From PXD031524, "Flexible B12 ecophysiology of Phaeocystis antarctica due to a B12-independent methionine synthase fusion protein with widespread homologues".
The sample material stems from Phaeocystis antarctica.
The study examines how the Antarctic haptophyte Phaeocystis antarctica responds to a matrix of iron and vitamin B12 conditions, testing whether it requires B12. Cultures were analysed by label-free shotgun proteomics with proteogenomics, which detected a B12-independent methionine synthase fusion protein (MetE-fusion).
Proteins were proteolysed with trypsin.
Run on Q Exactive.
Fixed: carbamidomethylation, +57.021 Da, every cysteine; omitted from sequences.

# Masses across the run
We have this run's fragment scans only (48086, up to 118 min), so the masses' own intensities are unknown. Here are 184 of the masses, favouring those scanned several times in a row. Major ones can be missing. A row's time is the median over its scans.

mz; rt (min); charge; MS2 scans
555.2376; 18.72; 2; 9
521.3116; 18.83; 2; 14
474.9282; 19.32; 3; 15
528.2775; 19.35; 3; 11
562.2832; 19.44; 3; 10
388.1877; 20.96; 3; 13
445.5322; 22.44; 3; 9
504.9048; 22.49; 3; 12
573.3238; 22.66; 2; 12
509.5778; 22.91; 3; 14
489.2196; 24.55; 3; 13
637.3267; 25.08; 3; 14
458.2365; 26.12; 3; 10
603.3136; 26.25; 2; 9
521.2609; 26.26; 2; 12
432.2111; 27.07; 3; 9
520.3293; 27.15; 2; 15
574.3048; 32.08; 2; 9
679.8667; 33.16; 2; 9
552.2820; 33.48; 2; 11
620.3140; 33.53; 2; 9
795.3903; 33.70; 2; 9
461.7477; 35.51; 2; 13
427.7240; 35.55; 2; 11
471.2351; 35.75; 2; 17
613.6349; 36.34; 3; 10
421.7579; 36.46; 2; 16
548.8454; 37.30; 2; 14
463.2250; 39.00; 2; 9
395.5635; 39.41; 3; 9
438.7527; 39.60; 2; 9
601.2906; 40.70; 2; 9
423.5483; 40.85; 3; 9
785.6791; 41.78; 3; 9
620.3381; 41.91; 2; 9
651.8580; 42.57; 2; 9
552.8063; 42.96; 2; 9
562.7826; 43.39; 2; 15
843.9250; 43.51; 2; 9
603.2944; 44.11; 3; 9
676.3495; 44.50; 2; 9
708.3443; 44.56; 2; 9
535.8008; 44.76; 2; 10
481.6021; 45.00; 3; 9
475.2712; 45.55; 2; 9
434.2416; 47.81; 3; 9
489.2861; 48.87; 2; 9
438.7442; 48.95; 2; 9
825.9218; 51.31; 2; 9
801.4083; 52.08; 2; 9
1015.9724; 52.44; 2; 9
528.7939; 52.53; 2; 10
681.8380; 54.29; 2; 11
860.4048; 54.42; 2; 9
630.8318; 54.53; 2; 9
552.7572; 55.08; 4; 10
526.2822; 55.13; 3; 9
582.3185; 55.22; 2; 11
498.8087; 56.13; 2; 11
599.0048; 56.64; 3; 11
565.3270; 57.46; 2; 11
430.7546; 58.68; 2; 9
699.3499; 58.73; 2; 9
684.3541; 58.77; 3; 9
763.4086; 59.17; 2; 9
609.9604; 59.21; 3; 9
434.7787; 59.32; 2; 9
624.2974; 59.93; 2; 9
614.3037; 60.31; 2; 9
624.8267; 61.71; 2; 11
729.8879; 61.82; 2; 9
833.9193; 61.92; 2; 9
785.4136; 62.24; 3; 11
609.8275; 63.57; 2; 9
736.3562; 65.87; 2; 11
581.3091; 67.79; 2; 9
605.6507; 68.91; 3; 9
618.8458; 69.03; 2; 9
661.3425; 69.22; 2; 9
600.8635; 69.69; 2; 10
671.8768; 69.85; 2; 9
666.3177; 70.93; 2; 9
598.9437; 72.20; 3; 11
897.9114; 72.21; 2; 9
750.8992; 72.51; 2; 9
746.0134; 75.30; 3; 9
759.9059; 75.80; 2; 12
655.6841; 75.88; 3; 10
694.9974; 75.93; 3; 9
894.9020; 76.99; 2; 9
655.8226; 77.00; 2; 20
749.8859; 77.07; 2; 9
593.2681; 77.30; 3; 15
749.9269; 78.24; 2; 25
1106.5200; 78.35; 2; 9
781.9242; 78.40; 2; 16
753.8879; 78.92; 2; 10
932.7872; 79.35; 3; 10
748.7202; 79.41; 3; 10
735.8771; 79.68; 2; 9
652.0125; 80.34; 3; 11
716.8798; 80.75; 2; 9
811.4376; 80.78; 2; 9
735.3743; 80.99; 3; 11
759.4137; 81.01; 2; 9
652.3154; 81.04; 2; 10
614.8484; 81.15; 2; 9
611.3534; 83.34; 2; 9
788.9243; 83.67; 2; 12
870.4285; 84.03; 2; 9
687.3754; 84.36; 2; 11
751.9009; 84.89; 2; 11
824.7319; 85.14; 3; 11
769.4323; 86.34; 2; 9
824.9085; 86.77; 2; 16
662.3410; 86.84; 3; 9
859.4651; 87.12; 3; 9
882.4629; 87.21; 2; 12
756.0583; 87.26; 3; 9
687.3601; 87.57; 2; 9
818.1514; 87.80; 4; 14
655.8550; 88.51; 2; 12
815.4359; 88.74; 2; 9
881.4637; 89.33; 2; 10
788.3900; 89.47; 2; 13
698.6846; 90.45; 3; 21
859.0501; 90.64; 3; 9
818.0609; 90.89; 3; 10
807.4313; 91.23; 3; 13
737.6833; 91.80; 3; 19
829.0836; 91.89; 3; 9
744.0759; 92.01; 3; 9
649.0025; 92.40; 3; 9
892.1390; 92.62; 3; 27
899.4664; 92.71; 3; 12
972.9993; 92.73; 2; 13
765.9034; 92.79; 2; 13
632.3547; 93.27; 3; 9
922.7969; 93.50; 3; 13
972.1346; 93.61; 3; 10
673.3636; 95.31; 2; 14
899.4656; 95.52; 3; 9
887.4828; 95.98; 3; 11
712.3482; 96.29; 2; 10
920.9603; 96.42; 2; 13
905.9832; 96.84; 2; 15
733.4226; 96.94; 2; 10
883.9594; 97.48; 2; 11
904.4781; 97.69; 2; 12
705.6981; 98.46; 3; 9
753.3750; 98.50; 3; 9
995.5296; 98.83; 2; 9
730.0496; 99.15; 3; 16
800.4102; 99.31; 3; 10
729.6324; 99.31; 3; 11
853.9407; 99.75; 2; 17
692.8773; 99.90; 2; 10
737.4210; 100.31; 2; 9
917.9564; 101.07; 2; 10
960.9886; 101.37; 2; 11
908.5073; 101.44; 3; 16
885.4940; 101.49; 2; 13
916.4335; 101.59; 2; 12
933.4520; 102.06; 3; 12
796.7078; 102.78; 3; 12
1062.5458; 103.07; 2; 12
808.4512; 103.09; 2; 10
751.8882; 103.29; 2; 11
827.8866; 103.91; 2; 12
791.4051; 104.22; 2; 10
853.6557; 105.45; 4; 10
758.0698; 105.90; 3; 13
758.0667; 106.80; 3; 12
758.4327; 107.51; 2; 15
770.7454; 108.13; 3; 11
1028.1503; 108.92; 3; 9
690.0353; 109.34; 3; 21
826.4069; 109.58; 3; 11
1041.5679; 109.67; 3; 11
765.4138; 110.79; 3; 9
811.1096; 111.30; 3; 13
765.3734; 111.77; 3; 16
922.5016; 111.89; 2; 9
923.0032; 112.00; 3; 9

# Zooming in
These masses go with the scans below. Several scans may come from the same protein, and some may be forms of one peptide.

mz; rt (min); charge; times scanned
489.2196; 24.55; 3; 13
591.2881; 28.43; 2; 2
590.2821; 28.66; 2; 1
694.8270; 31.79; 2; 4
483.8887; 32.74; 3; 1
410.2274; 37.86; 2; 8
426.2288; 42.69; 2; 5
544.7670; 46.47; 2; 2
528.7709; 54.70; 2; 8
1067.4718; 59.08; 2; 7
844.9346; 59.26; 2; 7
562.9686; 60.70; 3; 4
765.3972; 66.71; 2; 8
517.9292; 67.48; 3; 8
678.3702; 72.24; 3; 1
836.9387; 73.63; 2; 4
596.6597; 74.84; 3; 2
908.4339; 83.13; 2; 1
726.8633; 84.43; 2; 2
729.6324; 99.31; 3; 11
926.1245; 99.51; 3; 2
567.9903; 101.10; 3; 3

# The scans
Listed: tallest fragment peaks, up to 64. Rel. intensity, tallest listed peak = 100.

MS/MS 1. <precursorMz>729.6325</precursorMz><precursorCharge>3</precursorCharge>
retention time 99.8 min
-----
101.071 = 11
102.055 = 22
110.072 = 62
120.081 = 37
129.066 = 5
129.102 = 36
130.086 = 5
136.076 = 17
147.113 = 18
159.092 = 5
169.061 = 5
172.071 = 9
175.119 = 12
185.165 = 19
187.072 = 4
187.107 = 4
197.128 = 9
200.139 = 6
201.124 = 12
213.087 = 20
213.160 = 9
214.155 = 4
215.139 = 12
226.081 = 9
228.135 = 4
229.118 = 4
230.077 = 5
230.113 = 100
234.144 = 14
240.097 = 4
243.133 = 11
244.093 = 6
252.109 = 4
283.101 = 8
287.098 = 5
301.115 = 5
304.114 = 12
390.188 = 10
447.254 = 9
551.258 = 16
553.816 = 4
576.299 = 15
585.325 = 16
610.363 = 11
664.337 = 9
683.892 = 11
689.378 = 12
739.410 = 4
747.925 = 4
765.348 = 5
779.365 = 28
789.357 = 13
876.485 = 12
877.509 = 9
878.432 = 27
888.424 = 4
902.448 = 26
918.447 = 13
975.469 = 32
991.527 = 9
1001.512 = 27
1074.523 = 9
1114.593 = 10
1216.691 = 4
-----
Assignment: none found
Several fragments fit a peptide of similar m/z: STDIKDEIVLVGNDIENVSK, 3+, precursor 730.05. Ions: y1 at 147.113 | y2 at 234.144 | b3 at 304.114 | y4 at 447.254 | y5 at 576.299 | y6 at 689.378 | b7 at 789.357 | b8 at 902.448 | y8 at 918.447 | y9 at 975.469 | b9 at 1001.512 | b10 at 1114.593

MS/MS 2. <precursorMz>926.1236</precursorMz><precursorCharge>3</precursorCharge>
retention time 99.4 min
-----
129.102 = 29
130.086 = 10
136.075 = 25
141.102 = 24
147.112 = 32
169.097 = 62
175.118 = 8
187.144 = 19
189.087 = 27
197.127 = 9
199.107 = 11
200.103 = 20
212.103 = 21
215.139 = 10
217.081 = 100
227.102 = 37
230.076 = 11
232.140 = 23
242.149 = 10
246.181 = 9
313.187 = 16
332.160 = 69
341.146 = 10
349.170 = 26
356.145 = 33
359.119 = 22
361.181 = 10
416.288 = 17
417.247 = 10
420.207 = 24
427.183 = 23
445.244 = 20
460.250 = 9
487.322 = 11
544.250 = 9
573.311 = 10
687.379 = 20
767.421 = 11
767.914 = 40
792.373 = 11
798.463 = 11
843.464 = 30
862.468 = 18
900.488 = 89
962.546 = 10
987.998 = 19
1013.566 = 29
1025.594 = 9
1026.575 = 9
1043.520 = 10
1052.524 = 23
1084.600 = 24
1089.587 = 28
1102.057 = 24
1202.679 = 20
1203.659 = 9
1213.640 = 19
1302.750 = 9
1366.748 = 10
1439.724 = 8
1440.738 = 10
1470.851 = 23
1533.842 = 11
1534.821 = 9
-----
Assignment: IFM(ox)GNVNPNAFNPEEALGGVNIVEGR as its M+2 isotope [fair] / IFM(ox)GNVNPN(deam)AFNPEEALGGVNIVEGR as its M+1 isotope [speculative] / IFM(ox)GNVNPNAFN(deam)PEEALGGVNIVEGR as its M+1 isotope [speculative]
Ions assigned (best match): y1 at 175.118 | y2 at 232.140 | internal ALG at 242.149 | internal NPE at 341.146 | internal PEE at 356.145 | y3 at 361.181 | internal PEEA at 427.183 | y4 at 460.250 | internal PNAFN at 544.250 | y6 at 687.379 | b7 at 792.373 | y8 at 843.464 | y9 at 900.488 | y10 at 1013.566 | y11 at 1084.600 | y12 at 1213.640 | y14 at 1439.724 | y14 iso1 at 1440.738

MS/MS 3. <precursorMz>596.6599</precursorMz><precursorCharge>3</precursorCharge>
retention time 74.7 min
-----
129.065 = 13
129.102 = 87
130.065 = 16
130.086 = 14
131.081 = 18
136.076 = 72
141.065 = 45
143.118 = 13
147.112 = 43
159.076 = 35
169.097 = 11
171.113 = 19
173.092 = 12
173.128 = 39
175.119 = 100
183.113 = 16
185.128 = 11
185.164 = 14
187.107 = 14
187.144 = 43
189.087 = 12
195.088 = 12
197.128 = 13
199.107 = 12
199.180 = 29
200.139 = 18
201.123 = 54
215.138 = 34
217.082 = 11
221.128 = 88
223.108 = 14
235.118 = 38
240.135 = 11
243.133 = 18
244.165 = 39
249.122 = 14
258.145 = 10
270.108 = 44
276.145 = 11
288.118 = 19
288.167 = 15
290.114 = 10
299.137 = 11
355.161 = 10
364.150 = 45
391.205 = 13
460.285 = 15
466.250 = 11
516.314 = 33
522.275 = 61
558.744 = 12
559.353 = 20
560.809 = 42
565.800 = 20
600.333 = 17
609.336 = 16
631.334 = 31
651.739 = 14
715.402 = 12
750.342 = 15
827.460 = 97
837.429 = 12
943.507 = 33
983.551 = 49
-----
Assignment: GTEVIAPHGVPVDLLDR [firm]
Ions assigned: a2 at 131.081 | b2-H2O at 141.065 | b2 at 159.076 | y1 at 175.119 | b3-H2O at 270.108 | b3 at 288.118 | y4 at 516.314 | y10(2+) at 560.809 | y11-H2O(2+) at 600.333 | y11(2+) at 609.336 | y5 at 631.334 | y7 at 827.460 | y9 at 983.551

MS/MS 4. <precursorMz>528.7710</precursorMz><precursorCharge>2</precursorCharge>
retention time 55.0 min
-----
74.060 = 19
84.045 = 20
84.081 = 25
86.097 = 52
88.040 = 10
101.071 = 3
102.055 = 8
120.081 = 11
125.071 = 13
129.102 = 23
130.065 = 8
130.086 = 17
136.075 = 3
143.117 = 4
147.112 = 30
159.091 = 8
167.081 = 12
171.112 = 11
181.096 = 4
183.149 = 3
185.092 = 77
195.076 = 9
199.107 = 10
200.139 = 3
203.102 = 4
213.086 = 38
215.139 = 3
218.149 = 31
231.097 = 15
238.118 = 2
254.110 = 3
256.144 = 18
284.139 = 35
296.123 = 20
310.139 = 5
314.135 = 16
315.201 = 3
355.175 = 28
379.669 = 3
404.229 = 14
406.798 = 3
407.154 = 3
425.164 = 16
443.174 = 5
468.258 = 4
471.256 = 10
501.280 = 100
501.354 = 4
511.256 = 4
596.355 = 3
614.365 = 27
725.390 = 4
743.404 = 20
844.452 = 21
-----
Assignment: DPTEIPWAK [firm]
Ions assigned: imm(T) at 74.060 | imm(E-H2O) at 84.045 | imm(K-NH3) at 84.081 | imm(L/I) at 86.097 | a1 at 88.040 | imm(E) at 102.055 | y1-H2O at 129.102 | y1-NH3 at 130.086 | y1 at 147.112 | imm(W) at 159.091 | internal PT-CO at 171.112 | internal PT-H2O at 181.096 | a2 at 185.092 | b2-H2O at 195.076 | internal PT at 199.107 | y2-H2O at 200.139 | internal TE-CO at 203.102 | b2 at 213.086 | y2 at 218.149 | internal TE at 231.097 | internal PW-CO at 256.144 | internal PW at 284.139 | b3-H2O at 296.123 | b3 at 314.135 | internal PWA at 355.175 | y3 at 404.229 | b4-H2O at 425.164 | b4 at 443.174 | internal IPWA at 468.258 | y8(2+) at 471.256 | y4 at 501.280 | y5 at 614.365 | y6-H2O at 725.390 | y6 at 743.404 | y7 at 844.452

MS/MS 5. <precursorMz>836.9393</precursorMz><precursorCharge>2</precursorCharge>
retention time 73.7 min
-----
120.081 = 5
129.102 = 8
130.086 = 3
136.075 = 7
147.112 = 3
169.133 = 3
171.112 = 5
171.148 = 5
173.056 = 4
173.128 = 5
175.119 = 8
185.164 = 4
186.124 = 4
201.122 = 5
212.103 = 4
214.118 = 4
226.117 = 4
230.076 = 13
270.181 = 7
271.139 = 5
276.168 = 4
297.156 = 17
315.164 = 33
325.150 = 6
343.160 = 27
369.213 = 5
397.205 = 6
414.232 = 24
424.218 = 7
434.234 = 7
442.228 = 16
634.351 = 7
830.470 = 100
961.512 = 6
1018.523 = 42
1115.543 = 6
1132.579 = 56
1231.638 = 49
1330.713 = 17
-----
Assignment: GDGLVVNGMPVSLSATR [firm]
Ions assigned: internal GL at 171.112 | b2 at 173.056 | internal SL-CO at 173.128 | y1 at 175.119 | internal VN-CO at 186.124 | internal SL at 201.122 | internal VN at 214.118 | b3 at 230.076 | internal GLV at 270.181 | internal VNG at 271.139 | y2 at 276.168 | a4 at 315.164 | b4-H2O at 325.150 | b4 at 343.160 | a5 at 414.232 | b5-H2O at 424.218 | y4 at 434.234 | b5 at 442.228 | y6 at 634.351 | y8 at 830.470 | y9 at 961.512 | y10 at 1018.523 | y11-NH3 at 1115.543 | y11 at 1132.579 | y12 at 1231.638 | y13 at 1330.713

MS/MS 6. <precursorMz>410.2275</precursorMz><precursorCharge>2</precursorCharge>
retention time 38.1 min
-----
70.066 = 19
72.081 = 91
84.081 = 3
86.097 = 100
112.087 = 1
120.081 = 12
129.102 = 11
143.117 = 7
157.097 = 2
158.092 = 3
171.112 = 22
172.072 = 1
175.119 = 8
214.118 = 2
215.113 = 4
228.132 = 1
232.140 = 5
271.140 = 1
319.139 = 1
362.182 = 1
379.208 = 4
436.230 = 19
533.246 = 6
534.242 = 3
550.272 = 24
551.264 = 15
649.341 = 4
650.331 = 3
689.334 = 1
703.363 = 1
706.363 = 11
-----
Assignment: LGVNGFGR [firm]
Ions assigned: imm(V) at 72.081 | imm(L/I) at 86.097 | imm(R-NH3) at 112.087 | imm(F) at 120.081 | internal GV-CO at 129.102 | a2 at 143.117 | internal GV at 157.097 | y1-NH3 at 158.092 | b2 at 171.112 | internal NG at 172.072 | y1 at 175.119 | internal VN at 214.118 | y2-NH3 at 215.113 | y2 at 232.140 | internal GVN at 271.140 | internal NGF at 319.139 | y3-NH3 at 362.182 | y3 at 379.208 | y4 at 436.230 | y5-NH3 at 533.246 | y5 at 550.272 | y6 at 649.341 | y7-NH3 at 689.334 | y7 at 706.363

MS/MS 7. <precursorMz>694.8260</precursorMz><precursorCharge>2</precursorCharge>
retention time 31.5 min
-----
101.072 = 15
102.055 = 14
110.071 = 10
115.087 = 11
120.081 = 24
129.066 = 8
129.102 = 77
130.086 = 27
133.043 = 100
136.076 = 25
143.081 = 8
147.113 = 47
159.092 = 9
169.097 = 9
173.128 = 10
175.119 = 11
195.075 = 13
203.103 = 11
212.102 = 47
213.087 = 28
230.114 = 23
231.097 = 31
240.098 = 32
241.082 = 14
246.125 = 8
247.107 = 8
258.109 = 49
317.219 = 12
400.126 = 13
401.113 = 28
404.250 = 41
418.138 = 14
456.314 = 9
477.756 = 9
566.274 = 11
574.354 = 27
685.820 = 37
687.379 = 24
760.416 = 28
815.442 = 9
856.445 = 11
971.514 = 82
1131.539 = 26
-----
Assignment: QECPNGEGISGLK [firm]
Ions assigned: a1 at 101.072 | imm(E) at 102.055 | y1-H2O at 129.102 | y1-NH3 at 130.086 | imm(C(cam)) at 133.043 | y1 at 147.113 | internal PN at 212.102 | a2 at 230.114 | b2-H2O at 240.098 | b2-NH3 at 241.082 | b2 at 258.109 | y3 at 317.219 | b3-H2O at 400.126 | b3-NH3 at 401.113 | y4 at 404.250 | b3 at 418.138 | y11(2+) at 566.274 | y6 at 574.354 | p-H2O(2+) at 685.820 | y8 at 760.416 | y9-H2O at 856.445 | y10 at 971.514 | y11 at 1131.539

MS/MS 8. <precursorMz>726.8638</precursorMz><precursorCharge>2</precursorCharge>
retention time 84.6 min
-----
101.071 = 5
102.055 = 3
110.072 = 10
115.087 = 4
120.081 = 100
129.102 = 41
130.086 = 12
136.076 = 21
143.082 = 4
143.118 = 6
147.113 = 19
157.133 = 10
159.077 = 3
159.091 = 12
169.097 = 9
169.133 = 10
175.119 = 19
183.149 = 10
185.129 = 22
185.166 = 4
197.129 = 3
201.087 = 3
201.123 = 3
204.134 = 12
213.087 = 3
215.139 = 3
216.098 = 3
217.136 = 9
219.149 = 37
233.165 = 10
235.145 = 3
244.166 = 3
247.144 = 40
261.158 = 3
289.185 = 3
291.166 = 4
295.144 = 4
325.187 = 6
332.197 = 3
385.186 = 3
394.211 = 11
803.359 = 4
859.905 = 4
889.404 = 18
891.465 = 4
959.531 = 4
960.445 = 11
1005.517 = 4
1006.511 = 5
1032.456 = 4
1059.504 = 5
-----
Assignment: VFFVAPDEWASGK [firm]
Ions assigned: imm(E) at 102.055 | imm(F) at 120.081 | y1-H2O at 129.102 | y1-NH3 at 130.086 | y1 at 147.113 | internal AS at 159.077 | imm(W) at 159.091 | internal AP at 169.097 | y2 at 204.134 | internal PD at 213.087 | internal ASG at 216.098 | a2 at 219.149 | b2 at 247.144 | y3 at 291.166 | internal FF at 295.144 | b3 at 394.211 | y8 at 889.404 | y9 at 960.445 | y10 at 1059.504

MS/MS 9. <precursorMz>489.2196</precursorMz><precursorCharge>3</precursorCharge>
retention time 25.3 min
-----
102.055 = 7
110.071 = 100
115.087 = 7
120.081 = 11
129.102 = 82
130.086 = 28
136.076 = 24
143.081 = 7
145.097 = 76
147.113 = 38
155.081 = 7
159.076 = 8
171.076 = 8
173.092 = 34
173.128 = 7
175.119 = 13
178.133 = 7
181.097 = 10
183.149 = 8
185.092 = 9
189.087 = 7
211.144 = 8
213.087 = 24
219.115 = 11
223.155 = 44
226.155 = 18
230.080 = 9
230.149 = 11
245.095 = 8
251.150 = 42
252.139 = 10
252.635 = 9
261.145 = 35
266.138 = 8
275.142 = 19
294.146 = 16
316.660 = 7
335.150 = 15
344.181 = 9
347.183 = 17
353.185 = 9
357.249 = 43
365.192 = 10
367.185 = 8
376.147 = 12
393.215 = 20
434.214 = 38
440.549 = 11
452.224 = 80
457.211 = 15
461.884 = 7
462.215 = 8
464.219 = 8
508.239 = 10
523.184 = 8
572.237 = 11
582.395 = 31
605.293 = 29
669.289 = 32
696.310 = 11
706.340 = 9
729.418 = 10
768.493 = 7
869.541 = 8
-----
Assignment: HINSPM(ox)TPDYM(ox)K [firm]
Ions assigned: imm(H) at 110.071 | y1-H2O at 129.102 | y1-NH3 at 130.086 | imm(Y) at 136.076 | y1 at 147.113 | internal SP at 185.092 | internal PD at 213.087 | a2 at 223.155 | y2-CH4SO at 230.149 | internal PM(ox) at 245.095 | b2 at 251.150 | b5-H2O(2+) at 266.138 | b5(2+) at 275.142 | y2 at 294.146 | y5(2+) at 335.150 | b3-H2O at 347.183 | b3 at 365.192 | internal PDY at 376.147 | y3-CH4SO at 393.215 | b4-H2O at 434.214 | b4 at 452.224 | y3 at 457.211 | y4-CH4SO at 508.239 | internal PDYM(ox) at 523.184 | y4 at 572.237 | y5-CH4SO at 605.293 | y5 at 669.289 | b6 at 696.310 | y6-CH4SO at 706.340

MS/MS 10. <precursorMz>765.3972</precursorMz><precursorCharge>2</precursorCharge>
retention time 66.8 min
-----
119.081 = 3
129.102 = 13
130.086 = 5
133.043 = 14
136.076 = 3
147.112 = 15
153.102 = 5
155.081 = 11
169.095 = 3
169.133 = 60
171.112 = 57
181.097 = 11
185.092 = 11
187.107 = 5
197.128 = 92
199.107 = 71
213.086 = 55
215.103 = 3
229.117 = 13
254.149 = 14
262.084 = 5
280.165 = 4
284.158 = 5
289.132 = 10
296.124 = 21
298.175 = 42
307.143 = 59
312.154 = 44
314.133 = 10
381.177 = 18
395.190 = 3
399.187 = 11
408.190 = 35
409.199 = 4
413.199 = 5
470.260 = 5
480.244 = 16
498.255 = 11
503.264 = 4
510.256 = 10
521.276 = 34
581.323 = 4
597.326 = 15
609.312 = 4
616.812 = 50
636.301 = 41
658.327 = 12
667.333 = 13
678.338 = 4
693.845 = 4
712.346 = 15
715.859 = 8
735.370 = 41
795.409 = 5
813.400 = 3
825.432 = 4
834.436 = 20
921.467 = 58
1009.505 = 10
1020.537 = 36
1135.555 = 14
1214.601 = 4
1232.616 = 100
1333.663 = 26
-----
Assignment: VPTPDVSVVDLTCK [firm]
Ions assigned: y1-H2O at 129.102 | y1-NH3 at 130.086 | imm(C(cam)) at 133.043 | y1 at 147.112 | internal VS-H2O at 169.095 | a2 at 169.133 | internal PT-CO at 171.112 | internal PT-H2O at 181.097 | internal PD-CO at 185.092 | internal VS at 187.107 | b2 at 197.128 | internal PT at 199.107 | internal PD at 213.086 | internal DV at 215.103 | internal DL at 229.117 | internal TC at 262.084 | b3-H2O at 280.165 | y2-H2O at 289.132 | internal TPD-H2O at 296.124 | b3 at 298.175 | y2 at 307.143 | internal PDV at 312.154 | internal TPD at 314.133 | internal PDVS at 399.187 | y3 at 408.190 | internal TPDV at 413.199 | internal PDVSV at 498.255 | y4-H2O at 503.264 | b5 at 510.256 | y4 at 521.276 | internal PDVSVV at 597.326 | y11(2+) at 616.812 | y5 at 636.301 | y12-H2O(2+) at 658.327 | y12(2+) at 667.333 | b7-H2O at 678.338 | y13(2+) at 715.859 | y6 at 735.370 | y7 at 834.436 | y8 at 921.467 | y9 at 1020.537 | y10 at 1135.555 | y11-H2O at 1214.601 | y11 at 1232.616 | y12 at 1333.663

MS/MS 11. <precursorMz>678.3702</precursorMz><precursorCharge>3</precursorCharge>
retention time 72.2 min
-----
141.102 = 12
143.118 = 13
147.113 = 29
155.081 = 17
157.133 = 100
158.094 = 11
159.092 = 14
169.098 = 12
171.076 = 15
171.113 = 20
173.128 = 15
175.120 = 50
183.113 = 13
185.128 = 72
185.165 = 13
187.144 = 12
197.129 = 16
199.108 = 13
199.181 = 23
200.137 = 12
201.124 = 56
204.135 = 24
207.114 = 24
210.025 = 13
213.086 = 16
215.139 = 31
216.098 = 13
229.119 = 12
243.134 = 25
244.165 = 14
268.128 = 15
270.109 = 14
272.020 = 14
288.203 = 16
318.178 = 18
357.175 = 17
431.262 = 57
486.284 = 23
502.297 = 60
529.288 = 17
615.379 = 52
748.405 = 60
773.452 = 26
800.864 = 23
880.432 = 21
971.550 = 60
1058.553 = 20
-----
Assignment: AILSSM(ox)AATISPTSAIALNGK [good]
Ions assigned: y1 at 147.113 | a2 at 157.133 | internal PT-CO at 171.113 | internal LS-CO at 173.128 | internal LS-H2O at 183.113 | b2 at 185.128 | internal TI-CO at 187.144 | internal TI-H2O at 197.129 | internal PT at 199.108 | internal LS at 201.124 | y2 at 204.135 | internal TI at 215.139 | y3 at 318.178 | internal PTSA at 357.175 | y4 at 431.262 | y10(2+) at 486.284 | y5 at 502.297 | y6 at 615.379 | y8 at 773.452 | y10 at 971.550

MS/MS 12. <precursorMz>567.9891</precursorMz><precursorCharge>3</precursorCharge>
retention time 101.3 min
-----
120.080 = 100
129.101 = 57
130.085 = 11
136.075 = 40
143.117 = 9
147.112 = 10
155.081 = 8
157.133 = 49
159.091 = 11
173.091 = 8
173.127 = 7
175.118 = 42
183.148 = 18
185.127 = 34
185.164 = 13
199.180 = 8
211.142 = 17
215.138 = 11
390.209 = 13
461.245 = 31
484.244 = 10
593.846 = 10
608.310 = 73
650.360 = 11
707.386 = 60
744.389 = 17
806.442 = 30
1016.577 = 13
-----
Assignment: ALESTLAPIVVFATNR [firm]
Ions assigned: imm(F) at 120.080 | internal AT-H2O at 155.081 | a2 at 157.133 | internal AT at 173.091 | y1 at 175.118 | internal PI-CO at 183.148 | b2 at 185.127 | internal PI at 211.142 | internal TL at 215.138 | y3 at 390.209 | y4 at 461.245 | b5-H2O at 484.244 | y5 at 608.310 | y6 at 707.386 | y7 at 806.442 | y9 at 1016.577

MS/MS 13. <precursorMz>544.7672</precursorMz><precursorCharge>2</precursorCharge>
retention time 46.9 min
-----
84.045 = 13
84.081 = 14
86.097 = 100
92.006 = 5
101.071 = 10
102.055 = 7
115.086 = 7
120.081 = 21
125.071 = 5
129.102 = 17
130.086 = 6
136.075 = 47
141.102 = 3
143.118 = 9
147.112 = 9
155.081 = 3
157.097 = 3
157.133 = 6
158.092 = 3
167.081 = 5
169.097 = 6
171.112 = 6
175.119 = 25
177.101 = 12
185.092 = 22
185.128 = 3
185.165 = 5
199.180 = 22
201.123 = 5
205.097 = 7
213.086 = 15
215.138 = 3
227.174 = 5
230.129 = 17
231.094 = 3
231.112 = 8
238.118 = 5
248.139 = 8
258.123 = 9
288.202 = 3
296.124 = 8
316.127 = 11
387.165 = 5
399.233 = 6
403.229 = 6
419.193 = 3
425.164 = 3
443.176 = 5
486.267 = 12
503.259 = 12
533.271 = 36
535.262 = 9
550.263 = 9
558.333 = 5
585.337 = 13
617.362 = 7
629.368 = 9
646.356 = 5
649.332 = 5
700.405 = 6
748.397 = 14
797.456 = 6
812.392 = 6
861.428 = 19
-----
Compared with scan 4, the neutral mass is about 31.99 Da heavier. Shared peaks include that scan's b2, b4 and y1. Moved by the same mass: that scan's y4 to 533.271, y5 to 646.356.
Assignment: DPTEIPW(diox)AK [good]
Ions assigned: imm(E-H2O) at 84.045 | imm(K-NH3) at 84.081 | imm(L/I) at 86.097 | imm(E) at 102.055 | y1-H2O at 129.102 | y1-NH3 at 130.086 | y1 at 147.112 | a2 at 185.092 | y2-NH3 at 201.123 | b2 at 213.086 | b3-H2O at 296.124 | internal PW(diox)A at 387.165 | y3-NH3 at 419.193 | b4-H2O at 425.164 | b4 at 443.176 | y4 at 533.271 | y5 at 646.356

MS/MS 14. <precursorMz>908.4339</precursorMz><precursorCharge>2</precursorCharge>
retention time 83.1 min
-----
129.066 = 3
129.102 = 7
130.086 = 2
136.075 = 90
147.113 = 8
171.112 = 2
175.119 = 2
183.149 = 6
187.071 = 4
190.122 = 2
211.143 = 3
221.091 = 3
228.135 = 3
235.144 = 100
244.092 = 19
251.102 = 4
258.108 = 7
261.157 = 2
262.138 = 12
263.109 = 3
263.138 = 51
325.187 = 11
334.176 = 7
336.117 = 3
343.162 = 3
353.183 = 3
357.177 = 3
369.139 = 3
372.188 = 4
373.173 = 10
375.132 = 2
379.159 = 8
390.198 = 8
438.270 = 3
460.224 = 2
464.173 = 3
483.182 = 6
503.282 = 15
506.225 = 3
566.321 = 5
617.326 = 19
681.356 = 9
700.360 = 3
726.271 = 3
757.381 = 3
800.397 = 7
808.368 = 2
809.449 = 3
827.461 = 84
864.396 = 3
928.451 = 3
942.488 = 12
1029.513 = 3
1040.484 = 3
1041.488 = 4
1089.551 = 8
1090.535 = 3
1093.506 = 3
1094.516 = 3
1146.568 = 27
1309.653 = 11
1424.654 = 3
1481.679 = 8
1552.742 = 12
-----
Assignment: none found
Several fragments fit a peptide of similar m/z: YVAGDYGFDPLNLQDK, 2+, precursor 907.93. Ions: y1 at 147.113 | y2 at 262.138 | b2 at 263.138 | b3 at 334.176 | y3 at 390.198 | y4 at 503.282 | b5 at 506.225 | y5 at 617.326 | y7 at 827.461 | y8 at 942.488 | y9 at 1089.551

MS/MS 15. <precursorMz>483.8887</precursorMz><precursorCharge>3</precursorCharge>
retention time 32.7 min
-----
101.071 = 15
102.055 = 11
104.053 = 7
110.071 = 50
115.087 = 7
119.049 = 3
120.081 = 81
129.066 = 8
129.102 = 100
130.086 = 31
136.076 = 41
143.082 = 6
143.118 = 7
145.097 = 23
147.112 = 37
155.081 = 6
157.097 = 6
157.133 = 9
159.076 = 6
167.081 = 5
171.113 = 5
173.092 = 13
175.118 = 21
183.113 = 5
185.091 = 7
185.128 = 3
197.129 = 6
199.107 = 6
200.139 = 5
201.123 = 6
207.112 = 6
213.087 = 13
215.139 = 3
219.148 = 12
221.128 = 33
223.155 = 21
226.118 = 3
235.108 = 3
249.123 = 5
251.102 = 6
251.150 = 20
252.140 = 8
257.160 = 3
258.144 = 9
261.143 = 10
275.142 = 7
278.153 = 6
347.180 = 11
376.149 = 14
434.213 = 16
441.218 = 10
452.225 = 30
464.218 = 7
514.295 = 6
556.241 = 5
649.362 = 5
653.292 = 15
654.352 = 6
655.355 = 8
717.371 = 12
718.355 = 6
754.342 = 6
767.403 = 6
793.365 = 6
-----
Compared with scan 9, the neutral mass is about 15.99 Da lighter. Recurring here: scan 9's b2, b4, b5(2+) and y1. Shifted by that mass: scan 9's y2 to 278.153, y3 to 441.218, y4 to 556.241, y5 to 653.292.
Assignment: HINSPM(ox)TPDYMK [firm]
Ions assigned: imm(M) at 104.053 | imm(H) at 110.071 | y1-H2O at 129.102 | y1-NH3 at 130.086 | imm(Y) at 136.076 | y1 at 147.112 | a2 at 223.155 | b2 at 251.150 | b5(2+) at 275.142 | y2 at 278.153 | b3-H2O at 347.180 | internal PDY at 376.149 | b4-H2O at 434.213 | y3 at 441.218 | b4 at 452.225 | y4 at 556.241 | y5 at 653.292 | y6 at 754.342

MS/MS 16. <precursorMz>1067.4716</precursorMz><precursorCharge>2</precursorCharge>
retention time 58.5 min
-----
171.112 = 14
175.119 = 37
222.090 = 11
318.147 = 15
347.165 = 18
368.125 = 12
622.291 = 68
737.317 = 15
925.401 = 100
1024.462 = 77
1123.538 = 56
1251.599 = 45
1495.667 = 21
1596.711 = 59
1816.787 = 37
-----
Assignment: GIM(ox)GYTEDQVVSTDFQGDR [firm]
Ions assigned: b2 at 171.112 | y1 at 175.119 | b3 at 318.147 | y3 at 347.165 | internal M(ox)GY at 368.125 | y5 at 622.291 | y6 at 737.317 | y8 at 925.401 | y9 at 1024.462 | y10 at 1123.538 | y11 at 1251.599 | y13 at 1495.667 | y14 at 1596.711 | y16 at 1816.787

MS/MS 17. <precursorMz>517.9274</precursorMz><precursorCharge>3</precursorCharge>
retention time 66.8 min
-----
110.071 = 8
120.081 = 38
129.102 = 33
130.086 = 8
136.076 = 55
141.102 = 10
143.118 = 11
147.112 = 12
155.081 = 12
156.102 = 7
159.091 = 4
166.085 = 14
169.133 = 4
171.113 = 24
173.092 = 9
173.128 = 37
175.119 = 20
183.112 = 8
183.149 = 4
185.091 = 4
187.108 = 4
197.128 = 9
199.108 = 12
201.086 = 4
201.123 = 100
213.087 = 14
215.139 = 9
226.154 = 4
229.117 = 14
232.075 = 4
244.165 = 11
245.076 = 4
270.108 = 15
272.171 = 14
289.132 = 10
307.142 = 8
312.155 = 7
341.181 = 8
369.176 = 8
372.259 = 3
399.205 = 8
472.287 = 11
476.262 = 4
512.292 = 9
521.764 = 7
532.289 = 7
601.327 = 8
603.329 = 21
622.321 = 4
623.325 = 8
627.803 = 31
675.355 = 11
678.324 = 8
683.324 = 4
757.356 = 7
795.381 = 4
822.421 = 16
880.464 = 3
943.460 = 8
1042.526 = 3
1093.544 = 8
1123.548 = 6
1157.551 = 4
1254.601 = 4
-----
Assignment: VPTPDVSVVDLTCK with a sodium ion in place of a proton (+21.982 Da) (unlocalised) [tentative]
Ions assigned: y1-H2O at 129.102 | y1-NH3 at 130.086 | y1 at 147.112 | a2 at 169.133 | b2 at 197.128 | y2-H2O at 289.132 | y2 at 307.142 | y9(2+) at 521.764 | y11(2+) at 627.803 | y12(2+) at 678.324 | y6 at 757.356 | y8 at 943.460 | y9 at 1042.526 | y10 at 1157.551 | y11 at 1254.601

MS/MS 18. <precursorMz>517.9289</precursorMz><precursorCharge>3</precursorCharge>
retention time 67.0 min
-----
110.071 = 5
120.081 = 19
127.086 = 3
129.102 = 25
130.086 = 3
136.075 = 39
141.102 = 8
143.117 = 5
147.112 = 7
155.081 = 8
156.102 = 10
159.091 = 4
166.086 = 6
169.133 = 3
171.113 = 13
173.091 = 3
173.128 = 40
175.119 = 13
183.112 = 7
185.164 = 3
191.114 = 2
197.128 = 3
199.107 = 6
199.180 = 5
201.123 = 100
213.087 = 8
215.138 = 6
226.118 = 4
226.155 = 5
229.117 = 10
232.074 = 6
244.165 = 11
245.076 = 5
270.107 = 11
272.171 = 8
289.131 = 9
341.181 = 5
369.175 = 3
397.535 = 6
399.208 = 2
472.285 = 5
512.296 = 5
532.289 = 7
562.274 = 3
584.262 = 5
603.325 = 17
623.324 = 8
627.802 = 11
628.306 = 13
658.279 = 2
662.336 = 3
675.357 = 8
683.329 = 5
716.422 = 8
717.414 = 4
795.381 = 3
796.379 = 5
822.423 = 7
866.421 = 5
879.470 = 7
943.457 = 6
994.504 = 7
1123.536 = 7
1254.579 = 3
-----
Assignment: VPTPDVSVVDLTCK + a sodium ion in place of a proton (+21.982 Da) (site open) [tentative]
Ions assigned: y1-H2O at 129.102 | y1-NH3 at 130.086 | y1 at 147.112 | a2 at 169.133 | b2 at 197.128 | y2-H2O at 289.131 | y11(2+) at 627.802 | y11(2+) iso1 at 628.306 | y5 at 658.279 | y8 at 943.457 | y11 at 1254.579

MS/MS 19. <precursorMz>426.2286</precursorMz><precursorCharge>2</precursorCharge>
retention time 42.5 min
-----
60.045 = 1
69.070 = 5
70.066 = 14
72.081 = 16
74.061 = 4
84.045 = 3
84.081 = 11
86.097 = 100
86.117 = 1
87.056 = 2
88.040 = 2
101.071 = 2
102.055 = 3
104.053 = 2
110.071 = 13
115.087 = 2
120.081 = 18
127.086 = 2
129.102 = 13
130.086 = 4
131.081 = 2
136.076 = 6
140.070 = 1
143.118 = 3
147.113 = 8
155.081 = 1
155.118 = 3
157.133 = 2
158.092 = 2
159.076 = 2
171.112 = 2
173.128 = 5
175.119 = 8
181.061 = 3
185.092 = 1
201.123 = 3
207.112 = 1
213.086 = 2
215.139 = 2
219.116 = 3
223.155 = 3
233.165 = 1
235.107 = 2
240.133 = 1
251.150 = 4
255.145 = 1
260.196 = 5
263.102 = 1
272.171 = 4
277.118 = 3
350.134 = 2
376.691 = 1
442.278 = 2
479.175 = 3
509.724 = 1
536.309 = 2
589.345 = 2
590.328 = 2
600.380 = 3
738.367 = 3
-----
Assignment: ISDFELK [firm]
Ions assigned: imm(S) at 60.045 | imm(E-H2O) at 84.045 | imm(K-NH3) at 84.081 | imm(L/I) at 86.097 | imm(D) at 88.040 | imm(E) at 102.055 | imm(F) at 120.081 | y1-H2O at 129.102 | y1-NH3 at 130.086 | y1 at 147.113 | a2 at 173.128 | b2 at 201.123 | internal DF-CO at 235.107 | y2 at 260.196 | internal DF at 263.102 | internal FE at 277.118 | internal SDF at 350.134 | internal SDFE at 479.175 | y4 at 536.309 | y6 at 738.367

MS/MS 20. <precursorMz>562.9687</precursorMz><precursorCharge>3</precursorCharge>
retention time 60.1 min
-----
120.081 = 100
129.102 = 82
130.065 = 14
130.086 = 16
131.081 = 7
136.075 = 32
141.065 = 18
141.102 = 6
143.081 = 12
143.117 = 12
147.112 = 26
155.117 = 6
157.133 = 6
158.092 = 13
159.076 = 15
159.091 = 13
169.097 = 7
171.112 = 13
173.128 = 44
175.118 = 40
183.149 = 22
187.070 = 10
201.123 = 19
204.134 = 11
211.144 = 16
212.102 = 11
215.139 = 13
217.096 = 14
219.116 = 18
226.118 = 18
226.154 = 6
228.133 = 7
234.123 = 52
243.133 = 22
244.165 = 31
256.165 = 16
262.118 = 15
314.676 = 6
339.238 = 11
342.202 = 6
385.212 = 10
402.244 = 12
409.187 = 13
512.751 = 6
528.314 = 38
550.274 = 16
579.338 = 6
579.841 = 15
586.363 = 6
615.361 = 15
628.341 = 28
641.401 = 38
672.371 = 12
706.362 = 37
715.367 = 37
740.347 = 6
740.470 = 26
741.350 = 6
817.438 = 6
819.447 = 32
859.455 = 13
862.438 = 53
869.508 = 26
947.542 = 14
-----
Relative to scan 6, this peptide measures about 867.44 Da heavier. Recurring here: scan 6's y1, y5 and y7.
Assignment: GTNADAPIKLGVNGFGR [firm]
Ions assigned: imm(F) at 120.081 | a2 at 131.081 | b2-H2O at 141.065 | y1-NH3 at 158.092 | b2 at 159.076 | y1 at 175.118 | internal GFG at 262.118 | internal PIK at 339.238 | y5 at 550.274 | y11(2+) at 579.338 | y13(2+) at 672.371 | y7 at 706.362 | b8 at 740.347 | y8 at 819.447 | y9 at 947.542

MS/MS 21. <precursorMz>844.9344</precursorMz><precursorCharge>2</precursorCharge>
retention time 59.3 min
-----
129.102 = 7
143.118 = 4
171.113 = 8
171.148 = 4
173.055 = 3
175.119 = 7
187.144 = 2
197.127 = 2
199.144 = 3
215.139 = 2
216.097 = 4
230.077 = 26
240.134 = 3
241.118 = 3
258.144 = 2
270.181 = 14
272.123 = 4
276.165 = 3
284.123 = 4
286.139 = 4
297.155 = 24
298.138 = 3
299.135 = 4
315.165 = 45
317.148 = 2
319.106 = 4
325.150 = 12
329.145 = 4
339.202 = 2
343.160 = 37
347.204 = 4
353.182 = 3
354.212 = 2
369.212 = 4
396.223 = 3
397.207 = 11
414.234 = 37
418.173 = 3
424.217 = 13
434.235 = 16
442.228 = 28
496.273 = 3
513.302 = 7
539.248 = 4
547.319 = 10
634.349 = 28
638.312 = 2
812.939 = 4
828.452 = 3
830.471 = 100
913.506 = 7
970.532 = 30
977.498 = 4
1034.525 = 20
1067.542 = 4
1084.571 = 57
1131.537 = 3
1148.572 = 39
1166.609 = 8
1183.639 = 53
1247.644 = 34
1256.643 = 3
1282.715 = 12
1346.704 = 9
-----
Against scan 5, the neutral mass is about 15.99 Da heavier. Recurring here: scan 5's b3, b4, b5, y1, y2, y4, y6 and y8. Shifted by that mass: that scan's y9 to 977.498, y10 to 1034.525, y11 to 1148.572, y12 to 1247.644, y13 to 1346.704.
Assignment: GDGLVVNGM(ox)PVSLSATR [firm]
Ions assigned: internal GL-CO at 143.118 | internal GL at 171.113 | internal VV-CO at 171.148 | b2 at 173.055 | y1 at 175.119 | internal PV at 197.127 | internal VV at 199.144 | b3 at 230.077 | internal GLV at 270.181 | y2 at 276.165 | internal DGL at 286.139 | a4 at 315.165 | internal NGM(ox) at 319.106 | b4-H2O at 325.150 | b4 at 343.160 | y3 at 347.204 | a5 at 414.234 | internal VNGM(ox) at 418.173 | b5-H2O at 424.217 | y4 at 434.235 | b5 at 442.228 | y5 at 547.319 | y6 at 634.349 | b7-NH3 at 638.312 | p-CH4SO(2+) at 812.939 | y8 at 830.471 | y9-CH4SO at 913.506 | y10-CH4SO at 970.532 | y9 at 977.498 | y10 at 1034.525 | y11-CH4SO at 1084.571 | y11-NH3 at 1131.537 | y11 at 1148.572 | y12-CH4SO at 1183.639 | y12 at 1247.644 | y13-CH4SO at 1282.715 | y13 at 1346.704

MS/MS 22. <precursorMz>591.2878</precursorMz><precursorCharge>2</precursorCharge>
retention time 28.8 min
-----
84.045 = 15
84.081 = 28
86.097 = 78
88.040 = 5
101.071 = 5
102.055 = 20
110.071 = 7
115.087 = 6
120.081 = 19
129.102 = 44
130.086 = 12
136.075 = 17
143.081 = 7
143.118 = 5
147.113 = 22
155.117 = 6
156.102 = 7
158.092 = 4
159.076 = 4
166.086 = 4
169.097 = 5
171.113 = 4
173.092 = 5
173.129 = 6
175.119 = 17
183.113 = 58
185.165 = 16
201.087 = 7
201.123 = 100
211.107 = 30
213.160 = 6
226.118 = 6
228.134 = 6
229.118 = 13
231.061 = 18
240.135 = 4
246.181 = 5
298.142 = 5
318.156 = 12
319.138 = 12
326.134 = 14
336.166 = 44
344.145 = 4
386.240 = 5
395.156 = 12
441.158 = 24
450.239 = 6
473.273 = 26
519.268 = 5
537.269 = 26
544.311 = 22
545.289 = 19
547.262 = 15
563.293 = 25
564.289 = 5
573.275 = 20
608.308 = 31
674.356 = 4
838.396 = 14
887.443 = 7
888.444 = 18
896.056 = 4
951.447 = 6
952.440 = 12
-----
Assignment: EVDDLASGM(ox)VK as its M+2 isotope [firm]
Ions assigned: imm(E-H2O) at 84.045 | imm(K-NH3) at 84.081 | imm(L/I) at 86.097 | imm(D) at 88.040 | a1 at 102.055 | y1-H2O at 129.102 | y1-NH3 at 130.086 | y1 at 147.113 | a2 at 201.123 | b2-H2O at 211.107 | b2 at 229.118 | y2 at 246.181 | b3-H2O at 326.134 | b3 at 344.145 | y4-CH4SO at 386.240 | b4-H2O at 441.158 | y4 at 450.239 | y5-CH4SO at 473.273 | y5 at 537.269 | y6-CH4SO at 544.311 | y6 at 608.308 | y9-CH4SO at 887.443 | y9-CH4SO iso1 at 888.444 | y9 at 951.447

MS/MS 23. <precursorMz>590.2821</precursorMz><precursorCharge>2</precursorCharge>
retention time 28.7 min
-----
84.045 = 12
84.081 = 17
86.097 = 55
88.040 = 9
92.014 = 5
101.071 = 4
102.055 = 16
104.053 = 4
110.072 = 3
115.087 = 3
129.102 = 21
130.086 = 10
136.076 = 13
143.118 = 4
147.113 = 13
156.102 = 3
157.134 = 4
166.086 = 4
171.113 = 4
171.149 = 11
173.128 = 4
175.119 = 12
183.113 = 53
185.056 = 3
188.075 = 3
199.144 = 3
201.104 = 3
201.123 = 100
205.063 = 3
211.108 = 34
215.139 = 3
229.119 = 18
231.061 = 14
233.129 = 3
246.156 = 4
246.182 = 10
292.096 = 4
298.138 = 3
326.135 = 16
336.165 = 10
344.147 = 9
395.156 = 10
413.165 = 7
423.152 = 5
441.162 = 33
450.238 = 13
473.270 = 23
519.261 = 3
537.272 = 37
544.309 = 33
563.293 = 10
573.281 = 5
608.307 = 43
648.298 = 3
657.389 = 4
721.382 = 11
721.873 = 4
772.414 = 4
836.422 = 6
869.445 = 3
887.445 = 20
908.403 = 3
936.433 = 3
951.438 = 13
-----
Assignment: EVDDLASGM(ox)VK [firm]
Ions assigned: imm(E-H2O) at 84.045 | imm(K-NH3) at 84.081 | imm(L/I) at 86.097 | imm(D) at 88.040 | a1 at 102.055 | imm(M) at 104.053 | y1-H2O at 129.102 | y1-NH3 at 130.086 | y1 at 147.113 | a2 at 201.123 | internal GM(ox) at 205.063 | b2-H2O at 211.108 | b2 at 229.119 | internal DD at 231.061 | y2 at 246.182 | internal SGM(ox) at 292.096 | b3-H2O at 326.135 | b3 at 344.147 | b4-H2O at 441.162 | y4 at 450.238 | y5-CH4SO at 473.270 | y5-H2O at 519.261 | y5 at 537.272 | y6-CH4SO at 544.309 | y6 at 608.307 | y7-CH4SO at 657.389 | y7 at 721.382 | y8 at 836.422 | y9-CH4SO at 887.445 | y9 at 951.438

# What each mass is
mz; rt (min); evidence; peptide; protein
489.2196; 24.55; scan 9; HINSPM(ox)TPDYM(ox)K; Glyceraldehyde-3-phosphate dehydrogenase (A0A7S0EMD8)
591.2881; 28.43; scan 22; EVDDLASGM(ox)VK as its M+2 isotope; AMP-dependent synthetase/ligase domain-containing protein (A0A7S0E8W3)
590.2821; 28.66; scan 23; EVDDLASGM(ox)VK; AMP-dependent synthetase/ligase domain-containing protein (A0A7S0E8W3)
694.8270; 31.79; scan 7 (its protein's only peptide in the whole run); QECPNGEGISGLK; SAM domain-containing protein (A0A7S0HZ11) (rests on one peptide)
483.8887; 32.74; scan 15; HINSPM(ox)TPDYMK; Glyceraldehyde-3-phosphate dehydrogenase (A0A7S0EMD8)
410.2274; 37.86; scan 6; LGVNGFGR; Glyceraldehyde-3-phosphate dehydrogenase (A0A7S0EMD8)
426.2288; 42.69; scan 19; ISDFELK; DNA sliding clamp PCNA (A0A7S0NGB5)
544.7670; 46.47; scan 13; DPTEIPW(diox)AK; Glyceraldehyde-3-phosphate dehydrogenase (A0A7S0EMD8)
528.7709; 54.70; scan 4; DPTEIPWAK; Glyceraldehyde-3-phosphate dehydrogenase (A0A7S0EMD8)
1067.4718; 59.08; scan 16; GIM(ox)GYTEDQVVSTDFQGDR; Glyceraldehyde-3-phosphate dehydrogenase (A0A7S0EMD8)
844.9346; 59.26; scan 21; GDGLVVNGM(ox)PVSLSATR; Glyceraldehyde-3-phosphate dehydrogenase (A0A7S0EMD8)
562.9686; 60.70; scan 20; GTNADAPIKLGVNGFGR; Glyceraldehyde-3-phosphate dehydrogenase (A0A7S0EMD8)
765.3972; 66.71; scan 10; VPTPDVSVVDLTCK; Glyceraldehyde-3-phosphate dehydrogenase (A0A7S0EMD8)
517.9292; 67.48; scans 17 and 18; VPTPDVSVVDLTCK, carrying a sodium ion in place of a proton (+21.982 Da) at an undetermined site (only a guess); Glyceraldehyde-3-phosphate dehydrogenase (A0A7S0EMD8), if the peptide is right
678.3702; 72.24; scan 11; AILSSM(ox)AATISPTSAIALNGK; AMP-dependent synthetase/ligase domain-containing protein (A0A7S0E8W3)
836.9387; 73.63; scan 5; GDGLVVNGMPVSLSATR; Glyceraldehyde-3-phosphate dehydrogenase (A0A7S0EMD8)
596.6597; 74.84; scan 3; GTEVIAPHGVPVDLLDR; RuvB-like helicase (A0A7S0HSJ1)
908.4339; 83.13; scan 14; not assigned; -
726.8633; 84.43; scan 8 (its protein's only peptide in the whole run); VFFVAPDEWASGK; histidine--tRNA ligase (A0A7S0I1U2) (rests on one peptide)
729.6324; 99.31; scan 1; not assigned; -
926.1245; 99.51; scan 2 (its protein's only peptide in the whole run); IFM(ox)GNVNPNAFNPEEALGGVNIVEGR as its M+2 isotope (uncertain); Uncharacterized protein (A0A7S0HAM3) (rests on one peptide)
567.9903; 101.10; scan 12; ALESTLAPIVVFATNR; RuvB-like helicase (A0A7S0HSJ1)

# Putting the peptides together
- Scans 3 and 12: 2 peptides of RuvB-like helicase (PANT1444_LOCUS12995, A0A7S0HSJ1). These scans cover residues 38-53 and 60-76 of its 175 residues.
- Scans 4, 5, 6, 9, 10, 13, 15, 16, 20 and 21: 7 peptides of Glyceraldehyde-3-phosphate dehydrogenase (PANT1444_LOCUS10262, A0A7S0EMD8). These scans cover residues 19-35, 54-65, 85-110, 258-271 and 296-314 of its 360 residues. Scans 17 and 18 may belong here too.
- Scans 11, 22 and 23: 2 peptides of AMP-dependent synthetase/ligase domain-containing protein (PANT1444_LOCUS4087, A0A7S0E8W3). These scans cover residues 101-111 and 261-281 of its 574 residues.